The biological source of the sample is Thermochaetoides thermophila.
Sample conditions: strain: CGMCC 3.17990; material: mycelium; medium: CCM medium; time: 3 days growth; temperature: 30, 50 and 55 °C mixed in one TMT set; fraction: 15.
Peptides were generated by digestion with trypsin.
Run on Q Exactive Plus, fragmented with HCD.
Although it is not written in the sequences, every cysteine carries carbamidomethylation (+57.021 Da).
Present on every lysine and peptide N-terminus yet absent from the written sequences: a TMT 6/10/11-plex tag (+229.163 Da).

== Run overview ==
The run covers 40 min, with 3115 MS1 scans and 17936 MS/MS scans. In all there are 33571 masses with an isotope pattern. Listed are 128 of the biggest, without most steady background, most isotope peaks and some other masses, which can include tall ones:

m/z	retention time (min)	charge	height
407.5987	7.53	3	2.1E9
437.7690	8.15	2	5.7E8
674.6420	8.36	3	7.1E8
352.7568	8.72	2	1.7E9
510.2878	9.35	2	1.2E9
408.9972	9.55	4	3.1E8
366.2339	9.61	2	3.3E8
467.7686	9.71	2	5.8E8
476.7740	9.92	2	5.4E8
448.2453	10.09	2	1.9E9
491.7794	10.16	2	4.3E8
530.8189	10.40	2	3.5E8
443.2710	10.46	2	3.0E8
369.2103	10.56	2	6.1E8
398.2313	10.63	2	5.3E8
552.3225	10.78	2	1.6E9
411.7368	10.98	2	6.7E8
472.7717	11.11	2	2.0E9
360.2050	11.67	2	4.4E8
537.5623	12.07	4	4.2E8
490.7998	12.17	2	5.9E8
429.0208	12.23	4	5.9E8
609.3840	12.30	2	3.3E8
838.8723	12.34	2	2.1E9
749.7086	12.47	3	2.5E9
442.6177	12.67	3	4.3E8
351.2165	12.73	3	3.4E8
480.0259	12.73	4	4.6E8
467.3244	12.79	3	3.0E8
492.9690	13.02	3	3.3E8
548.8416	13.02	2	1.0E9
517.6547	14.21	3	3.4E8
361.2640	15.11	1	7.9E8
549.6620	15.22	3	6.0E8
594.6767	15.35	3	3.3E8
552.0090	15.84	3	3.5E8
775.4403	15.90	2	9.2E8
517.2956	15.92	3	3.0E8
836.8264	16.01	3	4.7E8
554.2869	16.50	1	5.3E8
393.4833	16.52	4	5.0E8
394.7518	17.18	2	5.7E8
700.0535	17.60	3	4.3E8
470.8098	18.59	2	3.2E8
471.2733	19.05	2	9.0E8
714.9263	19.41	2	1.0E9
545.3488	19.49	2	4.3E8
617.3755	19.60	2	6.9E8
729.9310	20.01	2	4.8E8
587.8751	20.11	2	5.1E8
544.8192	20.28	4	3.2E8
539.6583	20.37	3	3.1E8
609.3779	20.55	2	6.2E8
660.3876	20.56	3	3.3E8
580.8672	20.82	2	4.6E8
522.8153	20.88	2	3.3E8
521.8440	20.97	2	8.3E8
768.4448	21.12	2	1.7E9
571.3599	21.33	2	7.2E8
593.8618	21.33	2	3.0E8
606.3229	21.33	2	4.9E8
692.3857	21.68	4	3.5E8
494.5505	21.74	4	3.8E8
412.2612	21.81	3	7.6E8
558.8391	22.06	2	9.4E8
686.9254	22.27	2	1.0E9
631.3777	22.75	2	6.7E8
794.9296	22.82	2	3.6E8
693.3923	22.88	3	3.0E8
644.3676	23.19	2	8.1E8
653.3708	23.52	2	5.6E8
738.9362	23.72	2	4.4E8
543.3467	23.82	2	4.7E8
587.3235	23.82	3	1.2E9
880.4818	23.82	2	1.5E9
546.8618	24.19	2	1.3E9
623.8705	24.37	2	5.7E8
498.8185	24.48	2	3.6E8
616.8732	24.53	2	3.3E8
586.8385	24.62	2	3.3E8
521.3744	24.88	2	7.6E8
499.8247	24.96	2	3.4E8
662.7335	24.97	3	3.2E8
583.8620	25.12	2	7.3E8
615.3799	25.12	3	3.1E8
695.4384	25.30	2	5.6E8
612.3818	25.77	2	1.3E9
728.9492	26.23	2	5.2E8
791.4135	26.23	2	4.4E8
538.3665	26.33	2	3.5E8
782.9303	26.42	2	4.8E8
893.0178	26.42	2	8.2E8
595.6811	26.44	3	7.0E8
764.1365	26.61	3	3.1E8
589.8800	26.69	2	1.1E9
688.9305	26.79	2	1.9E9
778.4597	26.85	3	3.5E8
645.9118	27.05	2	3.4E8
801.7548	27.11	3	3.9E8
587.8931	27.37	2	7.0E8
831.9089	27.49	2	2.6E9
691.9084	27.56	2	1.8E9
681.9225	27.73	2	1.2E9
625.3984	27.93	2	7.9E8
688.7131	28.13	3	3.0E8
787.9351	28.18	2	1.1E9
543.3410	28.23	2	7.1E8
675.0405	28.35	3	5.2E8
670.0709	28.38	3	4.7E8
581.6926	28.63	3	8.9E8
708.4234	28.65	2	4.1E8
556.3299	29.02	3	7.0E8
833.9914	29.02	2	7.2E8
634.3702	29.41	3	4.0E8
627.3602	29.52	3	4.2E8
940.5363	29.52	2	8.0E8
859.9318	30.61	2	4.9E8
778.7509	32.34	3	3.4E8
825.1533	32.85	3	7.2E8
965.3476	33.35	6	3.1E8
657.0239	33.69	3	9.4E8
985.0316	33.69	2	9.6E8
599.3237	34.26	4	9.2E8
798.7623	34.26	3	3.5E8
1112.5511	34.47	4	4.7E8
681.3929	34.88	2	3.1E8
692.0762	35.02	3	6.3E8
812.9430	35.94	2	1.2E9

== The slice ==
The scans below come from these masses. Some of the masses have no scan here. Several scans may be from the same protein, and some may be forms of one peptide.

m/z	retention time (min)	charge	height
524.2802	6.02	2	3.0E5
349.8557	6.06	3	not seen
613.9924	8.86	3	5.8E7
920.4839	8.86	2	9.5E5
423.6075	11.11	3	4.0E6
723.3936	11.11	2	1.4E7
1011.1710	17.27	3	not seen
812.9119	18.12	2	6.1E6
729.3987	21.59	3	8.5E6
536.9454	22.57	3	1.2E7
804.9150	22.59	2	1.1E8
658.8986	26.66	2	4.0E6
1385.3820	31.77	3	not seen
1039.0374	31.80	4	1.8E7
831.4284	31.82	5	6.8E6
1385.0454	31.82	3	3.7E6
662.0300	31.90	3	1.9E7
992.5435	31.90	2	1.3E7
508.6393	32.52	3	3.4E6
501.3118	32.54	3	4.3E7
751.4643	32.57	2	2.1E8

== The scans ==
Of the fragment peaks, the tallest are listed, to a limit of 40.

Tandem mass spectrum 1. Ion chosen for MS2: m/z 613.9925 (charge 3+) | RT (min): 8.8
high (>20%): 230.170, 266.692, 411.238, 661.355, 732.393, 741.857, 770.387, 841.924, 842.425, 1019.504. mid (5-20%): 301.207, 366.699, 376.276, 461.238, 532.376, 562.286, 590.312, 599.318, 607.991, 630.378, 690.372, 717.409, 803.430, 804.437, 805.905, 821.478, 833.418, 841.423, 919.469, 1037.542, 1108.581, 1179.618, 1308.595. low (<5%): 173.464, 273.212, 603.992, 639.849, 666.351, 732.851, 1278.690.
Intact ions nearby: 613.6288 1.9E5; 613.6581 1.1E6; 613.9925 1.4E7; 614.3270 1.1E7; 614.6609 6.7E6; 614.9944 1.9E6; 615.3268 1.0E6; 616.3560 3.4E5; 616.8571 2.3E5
Suggested sequence: ACTVAATDSSDRK
Certainty: confident, 99%
Also possible: nothing close
Annotated peaks:
376.28  y1
532.38  y2
266.69  y2^2+
411.24  y5^2+
1037.54  y7
1108.58  y8
1179.62  y9
590.31  y9^2+
1278.69  y10
639.85  y10^2+
690.37  y11^2+
770.39  y12^2+
301.21  b1
461.24  b2
562.29  b3
661.36  b4
732.39  b5
803.43  b6
1019.50  b8
1308.60  b11
732.85  b12^2+
630.38  y3-NH3
717.41  y4-NH3
804.44  y5-NH3
919.47  y6-NH3
273.21  a1
607.99  prec-H2O^3+
230.17  whole tag

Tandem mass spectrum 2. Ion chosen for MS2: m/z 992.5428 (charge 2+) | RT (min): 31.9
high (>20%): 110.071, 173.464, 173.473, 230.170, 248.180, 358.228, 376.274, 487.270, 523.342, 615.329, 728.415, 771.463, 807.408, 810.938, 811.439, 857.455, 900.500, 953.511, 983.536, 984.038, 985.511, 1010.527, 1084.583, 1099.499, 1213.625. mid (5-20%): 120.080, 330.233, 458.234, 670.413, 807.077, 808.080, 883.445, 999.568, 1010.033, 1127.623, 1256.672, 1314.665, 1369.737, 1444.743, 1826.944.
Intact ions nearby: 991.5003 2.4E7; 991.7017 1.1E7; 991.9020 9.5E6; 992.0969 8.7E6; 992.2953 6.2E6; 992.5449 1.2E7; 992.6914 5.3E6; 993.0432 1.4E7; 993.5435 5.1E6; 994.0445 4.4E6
Suggested sequence: QEQLEQVETFFK
Certainty: confident, 99%
Also possible: nothing close
Annotated peaks:
376.27  y1
523.34  y2
670.41  y3
771.46  y4
900.50  y5
999.57  y6
1127.62  y7
1256.67  y8
1369.74  y9
358.23  b1
487.27  b2
615.33  b3
728.42  b4
857.46  b5
985.51  b6
1084.58  b7
1213.63  b8
1314.67  b9
330.23  a1
983.54  prec-H2O^2+
984.04  prec-NH3^2+
120.08  immonium F
230.17  whole tag

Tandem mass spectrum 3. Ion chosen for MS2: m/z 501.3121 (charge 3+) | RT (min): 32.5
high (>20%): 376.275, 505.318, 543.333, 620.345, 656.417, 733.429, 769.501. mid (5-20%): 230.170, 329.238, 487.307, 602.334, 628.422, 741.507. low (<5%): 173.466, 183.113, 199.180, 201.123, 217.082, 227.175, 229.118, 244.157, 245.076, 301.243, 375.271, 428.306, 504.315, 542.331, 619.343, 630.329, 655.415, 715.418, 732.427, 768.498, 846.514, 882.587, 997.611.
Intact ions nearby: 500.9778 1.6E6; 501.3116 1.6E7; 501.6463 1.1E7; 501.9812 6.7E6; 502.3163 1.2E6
Suggested sequence: VVDLLLDEK
Certainty: confident, 99%
Also possible: nothing close
Annotated peaks:
376.28  y1
505.32  y2
620.35  y3
733.43  y4
846.51  y5
329.24  b1
428.31  b2
543.33  b3
656.42  b4
769.50  b5
882.59  b6
997.61  b7
487.31  y2-H2O
244.16  y2-H2O^2+
602.33  y3-H2O
715.42  y4-H2O
301.24  a1
628.42  a4
741.51  a5
199.18  int(LL-CO)
201.12  int(DL-CO)
217.08  int(DE-CO)
227.18  int(LL)
229.12  int(DL)
245.08  int(DE)
230.17  whole tag

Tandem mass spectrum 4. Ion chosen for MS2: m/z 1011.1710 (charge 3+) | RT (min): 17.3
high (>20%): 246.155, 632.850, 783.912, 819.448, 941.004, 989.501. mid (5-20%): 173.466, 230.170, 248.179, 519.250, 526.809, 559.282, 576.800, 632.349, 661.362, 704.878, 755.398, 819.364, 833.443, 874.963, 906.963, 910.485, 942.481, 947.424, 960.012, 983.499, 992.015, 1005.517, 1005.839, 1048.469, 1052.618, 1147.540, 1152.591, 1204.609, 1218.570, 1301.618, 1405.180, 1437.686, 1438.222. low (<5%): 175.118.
Suggested sequence: STYKNPDGSTGVM[Oxidation]AVTQMEPTDAR as its M+1 isotope
Certainty: confident, 99%
Also possible: nothing close
Annotated peaks:
175.12  y1
246.16  y2
559.28  y5
819.36  y7
947.42  y8
1048.47  y9
1147.54  y10
1218.57  y11
1052.62  b5
526.81  b5^2+
632.85  b7^2+
661.36  b8^2+
704.88  b9^2+
755.40  b10^2+
783.91  b11^2+
833.44  b12^2+
906.96  b13^2+
942.48  b14^2+
992.02  b15^2+
1301.62  y12-CH4SO
983.50  b15-NH3^2+
989.50  prec-CH4SO^3+
230.17  whole tag

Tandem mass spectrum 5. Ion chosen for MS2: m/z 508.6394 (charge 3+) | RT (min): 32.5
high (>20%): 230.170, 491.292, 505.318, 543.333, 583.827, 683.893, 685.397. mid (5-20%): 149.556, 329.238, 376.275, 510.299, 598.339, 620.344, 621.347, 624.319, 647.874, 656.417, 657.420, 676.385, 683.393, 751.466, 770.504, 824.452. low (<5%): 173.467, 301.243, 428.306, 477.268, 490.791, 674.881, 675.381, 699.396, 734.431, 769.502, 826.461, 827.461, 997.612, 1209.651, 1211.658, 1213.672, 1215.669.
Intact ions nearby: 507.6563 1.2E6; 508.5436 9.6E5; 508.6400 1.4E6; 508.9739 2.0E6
Against scan 3, the neutral mass is about 21.98 Da heavier. The peaks in common include scan 3's b1, b2, b3, b4, b5, y1 and y2.
Suggested sequence: VVDLLLDEK, carrying a sodium ion in place of a proton (+21.982 Da) at an undetermined site
Certainty: fairly confident, 90%
Also possible: nothing close
Annotated peaks:
376.28  y1
505.32  y2
491.29  y6^2+
598.34  y8^2+
329.24  b1
428.31  b2
543.33  b3
656.42  b4
769.50  b5
624.32  y3-H2O
301.24  a1
477.27  int(LLLD[Cation:Na])
230.17  whole tag

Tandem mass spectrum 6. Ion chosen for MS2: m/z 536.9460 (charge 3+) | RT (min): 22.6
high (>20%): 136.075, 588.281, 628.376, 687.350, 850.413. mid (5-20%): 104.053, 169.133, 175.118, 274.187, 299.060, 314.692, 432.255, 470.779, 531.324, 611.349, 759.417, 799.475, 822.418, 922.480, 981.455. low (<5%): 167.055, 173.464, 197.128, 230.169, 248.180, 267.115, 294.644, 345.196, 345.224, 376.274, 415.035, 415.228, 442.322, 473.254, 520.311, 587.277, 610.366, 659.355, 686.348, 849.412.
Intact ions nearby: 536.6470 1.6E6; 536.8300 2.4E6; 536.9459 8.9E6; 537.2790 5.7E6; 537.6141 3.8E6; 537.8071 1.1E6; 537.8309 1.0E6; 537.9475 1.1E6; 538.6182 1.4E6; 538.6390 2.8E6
Suggested sequence: DQDVYMPVSGLR
Certainty: confident, 99%
Also possible: nothing close
Annotated peaks:
175.12  y1
345.22  y3
432.26  y4
531.32  y5
628.38  y6
314.69  y6^2+
759.42  y7
922.48  y8
345.20  b1
473.25  b2
588.28  b3
687.35  b4
850.41  b5
981.46  b6
415.23  y4-NH3
610.37  y6-H2O
611.35  y6-NH3
659.36  a4
822.42  a5
169.13  int(PV-CO)
197.13  int(PV)
104.05  immonium M
136.08  immonium Y
230.17  whole tag

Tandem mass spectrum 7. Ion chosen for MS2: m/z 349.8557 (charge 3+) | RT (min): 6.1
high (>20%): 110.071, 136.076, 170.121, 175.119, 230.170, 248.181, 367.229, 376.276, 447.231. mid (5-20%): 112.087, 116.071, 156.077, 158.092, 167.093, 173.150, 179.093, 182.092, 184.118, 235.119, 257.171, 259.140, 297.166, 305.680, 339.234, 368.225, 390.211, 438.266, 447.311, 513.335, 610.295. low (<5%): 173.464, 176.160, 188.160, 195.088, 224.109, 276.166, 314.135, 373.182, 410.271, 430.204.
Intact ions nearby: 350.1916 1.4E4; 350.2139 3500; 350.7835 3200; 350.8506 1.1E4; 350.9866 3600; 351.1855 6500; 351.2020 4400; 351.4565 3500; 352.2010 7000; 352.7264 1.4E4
Suggested sequence: HAYGNTR
Certainty: confident, 99%
Also possible: nothing close
Annotated peaks:
175.12  y1
276.17  y2
390.21  y3
447.23  y4
610.30  y5
367.23  b1
184.12  b1^2+
438.27  b2
158.09  y1-NH3
259.14  y2-NH3
373.18  y3-NH3
430.20  y4-NH3
339.23  a1
410.27  a2
110.07  immonium H
112.09  immonium R-NH3
136.08  immonium Y
230.17  whole tag

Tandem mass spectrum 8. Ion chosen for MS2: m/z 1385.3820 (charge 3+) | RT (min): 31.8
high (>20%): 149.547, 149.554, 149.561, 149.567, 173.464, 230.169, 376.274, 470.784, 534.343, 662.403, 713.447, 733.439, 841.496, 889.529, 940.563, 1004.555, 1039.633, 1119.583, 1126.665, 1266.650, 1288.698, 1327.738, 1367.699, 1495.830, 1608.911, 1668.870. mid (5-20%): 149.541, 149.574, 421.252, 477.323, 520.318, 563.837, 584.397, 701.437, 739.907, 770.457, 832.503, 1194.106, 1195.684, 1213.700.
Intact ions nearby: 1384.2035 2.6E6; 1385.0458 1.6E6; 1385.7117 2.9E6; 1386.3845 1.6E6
Suggested sequence: LLQEGAVVSSNPAIAYDADNQVSTLTFDN[Deamidated]GVAQGTK as its M+1 isotope
Certainty: fairly confident, 90%
Also possible: nothing close
Annotated peaks:
376.27  y1
477.32  y2
534.34  y3
662.40  y4
733.44  y5
832.50  y6
889.53  y7
1004.56  y8
1119.58  y9
1266.65  y10
1367.70  y11
1668.87  y14
584.40  b3
770.46  b5
841.50  b6
940.56  b7
1039.63  b8
1126.67  b9
1213.70  b10
1327.74  b11
1495.83  b13
1608.91  b14
1195.68  b10-H2O
230.17  whole tag

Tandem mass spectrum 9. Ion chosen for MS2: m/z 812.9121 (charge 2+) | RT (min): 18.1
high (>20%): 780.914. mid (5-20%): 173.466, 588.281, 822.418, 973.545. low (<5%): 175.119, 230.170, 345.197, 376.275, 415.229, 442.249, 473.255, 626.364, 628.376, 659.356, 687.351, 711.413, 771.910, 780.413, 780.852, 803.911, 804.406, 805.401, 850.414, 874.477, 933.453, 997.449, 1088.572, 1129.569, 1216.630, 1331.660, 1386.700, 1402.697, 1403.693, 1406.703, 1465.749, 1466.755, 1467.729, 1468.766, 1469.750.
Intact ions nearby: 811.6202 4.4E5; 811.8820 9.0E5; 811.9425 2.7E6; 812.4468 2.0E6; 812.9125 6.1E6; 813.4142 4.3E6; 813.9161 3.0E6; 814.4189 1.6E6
Against scan 6, this peptide measures about 15.99 Da heavier. The peaks in common include scan 6's b1, b2, b3, b4, b5, y1 and y6. Shifted by that mass: that scan's b6 to 997.45.
Suggested sequence: DQDVYM[Oxidation]PVSGLR
Certainty: confident, 99%
Also possible: nothing close
Annotated peaks:
175.12  y1
628.38  y6
345.20  b1
473.26  b2
588.28  b3
687.35  b4
850.41  b5
997.45  b6
415.23  y4-NH3
711.41  y7-CH4SO
874.48  y8-CH4SO
973.55  y9-CH4SO
1088.57  y10-CH4SO
1216.63  y11-CH4SO
933.45  b6-CH4SO
1129.57  b8-CH4SO
1386.70  b11-CH4SO
659.36  a4
822.42  a5
780.91  prec-CH4SO^2+
803.91  prec-H2O^2+
804.41  prec-NH3^2+
230.17  whole tag

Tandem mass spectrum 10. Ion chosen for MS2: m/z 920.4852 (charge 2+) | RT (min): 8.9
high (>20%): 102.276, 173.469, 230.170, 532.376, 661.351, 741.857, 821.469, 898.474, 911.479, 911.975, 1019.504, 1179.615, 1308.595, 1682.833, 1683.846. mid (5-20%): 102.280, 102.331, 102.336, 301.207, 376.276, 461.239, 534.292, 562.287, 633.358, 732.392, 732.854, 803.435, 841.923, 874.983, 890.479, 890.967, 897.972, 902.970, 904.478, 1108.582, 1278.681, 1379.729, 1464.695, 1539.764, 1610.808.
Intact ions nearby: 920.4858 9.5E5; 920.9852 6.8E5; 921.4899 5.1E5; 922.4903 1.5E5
Same neutral mass as scan 1, at another charge and at about the same time. The peaks in common include that scan's b8, b11, b12^2+, y1, y2, y8, y9 and y10.
Suggested sequence: ACTVAATDSSDRK
Certainty: confident, 99%
Also possible: nothing close
Annotated peaks:
376.28  y1
532.38  y2
821.47  y5
1108.58  y8
1179.62  y9
1278.68  y10
1379.73  y11
1539.76  y12
301.21  b1
461.24  b2
562.29  b3
661.35  b4
732.39  b5
803.44  b6
904.48  b7
1019.50  b8
1308.60  b11
1464.70  b12
732.85  b12^2+
534.29  a3
633.36  a4
911.48  prec-H2O^2+
911.98  prec-NH3^2+
230.17  whole tag

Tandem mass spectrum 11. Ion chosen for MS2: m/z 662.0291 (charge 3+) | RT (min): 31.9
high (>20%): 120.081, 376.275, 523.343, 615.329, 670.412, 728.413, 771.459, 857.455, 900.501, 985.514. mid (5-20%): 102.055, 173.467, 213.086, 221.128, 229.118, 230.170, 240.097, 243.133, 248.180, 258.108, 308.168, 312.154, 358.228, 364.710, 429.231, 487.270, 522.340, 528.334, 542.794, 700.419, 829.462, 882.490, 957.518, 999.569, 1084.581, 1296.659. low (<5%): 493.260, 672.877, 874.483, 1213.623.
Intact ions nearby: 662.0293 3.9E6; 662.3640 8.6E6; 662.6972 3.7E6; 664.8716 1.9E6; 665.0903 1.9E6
The same neutral mass as scan 2, at another charge and at about the same time. Shared peaks include scan 2's b7, b8, y1, y2, y3, y4, y5 and y6.
Suggested sequence: QEQLEQVETFFK
Certainty: confident, 99%
Also possible: nothing close
Annotated peaks:
376.28  y1
523.34  y2
670.41  y3
771.46  y4
900.50  y5
999.57  y6
358.23  b1
487.27  b2
615.33  b3
728.41  b4
857.46  b5
985.51  b6
1084.58  b7
1213.62  b8
882.49  y5-H2O
1296.66  b9-H2O
700.42  a4
829.46  a5
957.52  a6
229.12  int(VE)
240.10  int(EQ-H2O)
243.13  int(LE)
258.11  int(EQ)
102.06  immonium E
120.08  immonium F
230.17  whole tag

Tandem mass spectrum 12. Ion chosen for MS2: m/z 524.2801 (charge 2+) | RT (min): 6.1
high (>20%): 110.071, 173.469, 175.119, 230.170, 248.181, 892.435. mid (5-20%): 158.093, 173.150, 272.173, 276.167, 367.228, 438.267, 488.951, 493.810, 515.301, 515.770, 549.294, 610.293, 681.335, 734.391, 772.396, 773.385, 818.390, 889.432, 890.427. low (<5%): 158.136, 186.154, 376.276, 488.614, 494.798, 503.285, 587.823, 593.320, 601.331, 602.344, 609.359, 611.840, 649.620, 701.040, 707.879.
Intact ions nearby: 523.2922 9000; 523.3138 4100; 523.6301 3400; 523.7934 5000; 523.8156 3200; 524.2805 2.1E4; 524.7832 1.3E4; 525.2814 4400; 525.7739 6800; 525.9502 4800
The same neutral mass as scan 7, in a different charge state and at about the same time. Shared peaks include scan 7's b1, b2, y1, y2 and y5.
Suggested sequence: HAYGNTR
Certainty: fairly confident, 95%
Also possible: nothing close
Annotated peaks:
175.12  y1
276.17  y2
610.29  y5
681.34  y6
367.23  b1
438.27  b2
601.33  b3
772.40  b5
158.09  y1-NH3
515.77  prec-NH3^2+
110.07  immonium H
230.17  whole tag

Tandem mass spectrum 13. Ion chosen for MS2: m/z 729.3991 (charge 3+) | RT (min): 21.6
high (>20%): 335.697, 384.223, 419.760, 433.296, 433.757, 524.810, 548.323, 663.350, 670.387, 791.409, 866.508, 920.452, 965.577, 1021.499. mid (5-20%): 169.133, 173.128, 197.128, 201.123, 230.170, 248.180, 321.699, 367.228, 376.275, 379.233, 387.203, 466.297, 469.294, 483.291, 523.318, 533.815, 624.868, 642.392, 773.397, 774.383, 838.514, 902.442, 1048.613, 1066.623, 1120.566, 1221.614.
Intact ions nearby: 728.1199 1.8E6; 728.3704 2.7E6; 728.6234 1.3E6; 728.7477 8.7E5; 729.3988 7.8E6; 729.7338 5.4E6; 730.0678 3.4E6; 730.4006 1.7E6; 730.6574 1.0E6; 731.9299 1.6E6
Suggested sequence: HVGFPVVTVTEQDDGK
Certainty: confident, 99%
Also possible: nothing close
Annotated peaks:
376.28  y1
433.30  y2
548.32  y3
663.35  y4
791.41  y5
920.45  y6
1021.50  y7
1120.57  y8
1221.61  y9
367.23  b1
466.30  b2
523.32  b3
670.39  b4
335.70  b4^2+
384.22  b5^2+
866.51  b6
433.76  b6^2+
965.58  b7
483.29  b7^2+
1066.62  b8
533.82  b8^2+
773.40  y5-H2O
774.38  y5-NH3
387.20  y5-H2O^2+
902.44  y6-H2O
1048.61  b8-H2O
524.81  b8-H2O^2+
624.87  b10-H2O^2+
642.39  a4
838.51  a6
169.13  int(PV-CO)
173.13  int(VT-CO)
197.13  int(PV)
201.12  int(VT)
230.17  whole tag

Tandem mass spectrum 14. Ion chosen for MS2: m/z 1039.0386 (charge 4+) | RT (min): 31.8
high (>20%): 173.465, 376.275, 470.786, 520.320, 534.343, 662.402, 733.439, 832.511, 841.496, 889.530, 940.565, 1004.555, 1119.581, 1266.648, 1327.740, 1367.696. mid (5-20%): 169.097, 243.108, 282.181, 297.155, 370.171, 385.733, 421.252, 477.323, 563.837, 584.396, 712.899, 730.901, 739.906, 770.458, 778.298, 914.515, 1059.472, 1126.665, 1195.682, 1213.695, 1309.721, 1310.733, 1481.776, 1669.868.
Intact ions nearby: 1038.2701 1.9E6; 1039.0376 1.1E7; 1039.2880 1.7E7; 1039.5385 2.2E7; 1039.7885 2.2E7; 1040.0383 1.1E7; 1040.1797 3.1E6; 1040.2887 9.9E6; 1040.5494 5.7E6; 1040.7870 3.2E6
Suggested sequence: LLQEGAVVSSNPAIAYDADNQVSTLTFDN[Deamidated]GVAQGTK
Certainty: confident, 99%
Also possible: nothing close
Annotated peaks:
376.28  y1
477.32  y2
534.34  y3
662.40  y4
733.44  y5
832.51  y6
889.53  y7
1004.56  y8
1119.58  y9
1266.65  y10
1367.70  y11
584.40  b3
770.46  b5
841.50  b6
940.57  b7
1126.67  b9
1213.70  b10
1327.74  b11
1195.68  b10-H2O
1309.72  b11-H2O
169.10  int(PA)
243.11  int(NQ)
282.18  int(PAI)
370.17  int(SNPA)
1310.73  b11-H2O M+1

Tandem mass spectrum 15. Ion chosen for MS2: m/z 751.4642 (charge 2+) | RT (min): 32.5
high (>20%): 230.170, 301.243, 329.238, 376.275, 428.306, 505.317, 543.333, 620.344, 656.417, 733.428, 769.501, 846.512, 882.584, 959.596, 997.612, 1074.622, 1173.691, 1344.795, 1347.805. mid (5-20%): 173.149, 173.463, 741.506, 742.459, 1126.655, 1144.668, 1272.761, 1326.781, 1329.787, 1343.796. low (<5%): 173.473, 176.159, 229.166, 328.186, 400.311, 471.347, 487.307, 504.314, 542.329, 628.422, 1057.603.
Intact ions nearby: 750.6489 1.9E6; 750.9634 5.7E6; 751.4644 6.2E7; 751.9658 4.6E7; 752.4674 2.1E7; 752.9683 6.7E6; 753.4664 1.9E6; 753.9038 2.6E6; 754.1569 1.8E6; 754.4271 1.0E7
The same neutral mass as scan 3, in a different charge state and at about the same time. Shared peaks include that scan's b5, b6, b7, y1, y2, y3, y4 and y5.
Suggested sequence: VVDLLLDEK
Certainty: confident, 99%
Also possible: nothing close
Annotated peaks:
376.28  y1
505.32  y2
620.34  y3
733.43  y4
846.51  y5
959.60  y6
1074.62  y7
1173.69  y8
329.24  b1
428.31  b2
543.33  b3
656.42  b4
769.50  b5
882.58  b6
997.61  b7
1126.66  b8
487.31  y2-H2O
1057.60  y7-NH3
301.24  a1
400.31  a2
628.42  a4
741.51  a5
742.46  prec-H2O^2+
328.19  int(VDL)
230.17  whole tag

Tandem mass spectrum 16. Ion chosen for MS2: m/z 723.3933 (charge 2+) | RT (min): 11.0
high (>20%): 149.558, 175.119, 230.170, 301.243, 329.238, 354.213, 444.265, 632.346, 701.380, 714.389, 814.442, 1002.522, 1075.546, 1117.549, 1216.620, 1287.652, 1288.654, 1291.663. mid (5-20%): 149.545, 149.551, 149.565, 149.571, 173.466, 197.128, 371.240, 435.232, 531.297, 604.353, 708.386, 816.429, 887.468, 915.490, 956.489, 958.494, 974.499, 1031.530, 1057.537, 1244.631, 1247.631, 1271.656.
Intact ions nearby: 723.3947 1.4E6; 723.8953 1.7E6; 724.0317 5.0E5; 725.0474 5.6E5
Suggested sequence: VDSTPSASTPVR
Certainty: confident, 99%
Also possible: nothing close
Annotated peaks:
175.12  y1
371.24  y3
814.44  y8
915.49  y9
1002.52  y10
1117.55  y11
329.24  b1
444.27  b2
531.30  b3
632.35  b4
816.43  b6
887.47  b7
974.50  b8
1075.55  b9
1271.66  b11
354.21  y3-NH3
956.49  b8-H2O
1057.54  b9-H2O
301.24  a1
604.35  a4
714.39  prec-H2O^2+
197.13  int(PV)
230.17  whole tag

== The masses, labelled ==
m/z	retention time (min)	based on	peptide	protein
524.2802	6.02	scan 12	HAYGNTR	Aminopeptidase (G0SGR7)
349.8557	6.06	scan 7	HAYGNTR	Aminopeptidase (G0SGR7)
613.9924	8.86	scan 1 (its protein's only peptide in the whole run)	ACTVAATDSSDRK	Alkaline protease-like protein (G0S9Y5) (rests on one peptide)
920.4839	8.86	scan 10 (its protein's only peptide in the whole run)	ACTVAATDSSDRK	Alkaline protease-like protein (G0S9Y5) (rests on one peptide)
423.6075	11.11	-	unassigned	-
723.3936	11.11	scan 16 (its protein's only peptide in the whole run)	VDSTPSASTPVR	Nuclear rim protein 1 (G0S3R9) (rests on one peptide)
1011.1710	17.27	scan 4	STYKNPDGSTGVM[Oxidation]AVTQMEPTDAR as its M+1 isotope	Aminopeptidase (G0SGR7)
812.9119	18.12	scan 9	DQDVYM[Oxidation]PVSGLR	Aminopeptidase (G0SGR7)
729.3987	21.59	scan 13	HVGFPVVTVTEQDDGK	Aminopeptidase (G0SGR7)
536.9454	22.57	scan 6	DQDVYMPVSGLR	Aminopeptidase (G0SGR7)
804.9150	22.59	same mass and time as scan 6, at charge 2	DQDVYMPVSGLR	Aminopeptidase (G0SGR7)
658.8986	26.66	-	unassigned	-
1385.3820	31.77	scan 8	LLQEGAVVSSNPAIAYDADNQVSTLTFDN[Deamidated]GVAQGTK as its M+1 isotope	Aminopeptidase (G0SGR7)
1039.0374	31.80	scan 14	LLQEGAVVSSNPAIAYDADNQVSTLTFDN[Deamidated]GVAQGTK	Aminopeptidase (G0SGR7)
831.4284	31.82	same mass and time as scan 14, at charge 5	LLQEGAVVSSNPAIAYDADNQVSTLTFDN[Deamidated]GVAQGTK	Aminopeptidase (G0SGR7)
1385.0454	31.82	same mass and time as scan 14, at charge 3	LLQEGAVVSSNPAIAYDADNQVSTLTFDN[Deamidated]GVAQGTK	Aminopeptidase (G0SGR7)
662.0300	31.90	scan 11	QEQLEQVETFFK	Aminopeptidase (G0SGR7)
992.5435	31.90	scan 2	QEQLEQVETFFK	Aminopeptidase (G0SGR7)
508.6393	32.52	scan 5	VVDLLLDEK with a sodium ion in place of a proton (+21.982 Da); the site is not settled	Aminopeptidase (G0SGR7)
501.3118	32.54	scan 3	VVDLLLDEK	Aminopeptidase (G0SGR7)
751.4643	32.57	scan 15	VVDLLLDEK	Aminopeptidase (G0SGR7)

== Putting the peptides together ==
- Scans 2, 3, 4, 5, 6, 7, 8, 9, 11, 12, 13, 14 and 15: 7 peptides of Aminopeptidase (CTHT_0067310, G0SGR7, Chaetomium thermophilum). These scans cover residues 75-110, 131-154, 300-308, 440-446, 472-487, 775-786 and 831-842 of its 885 residues.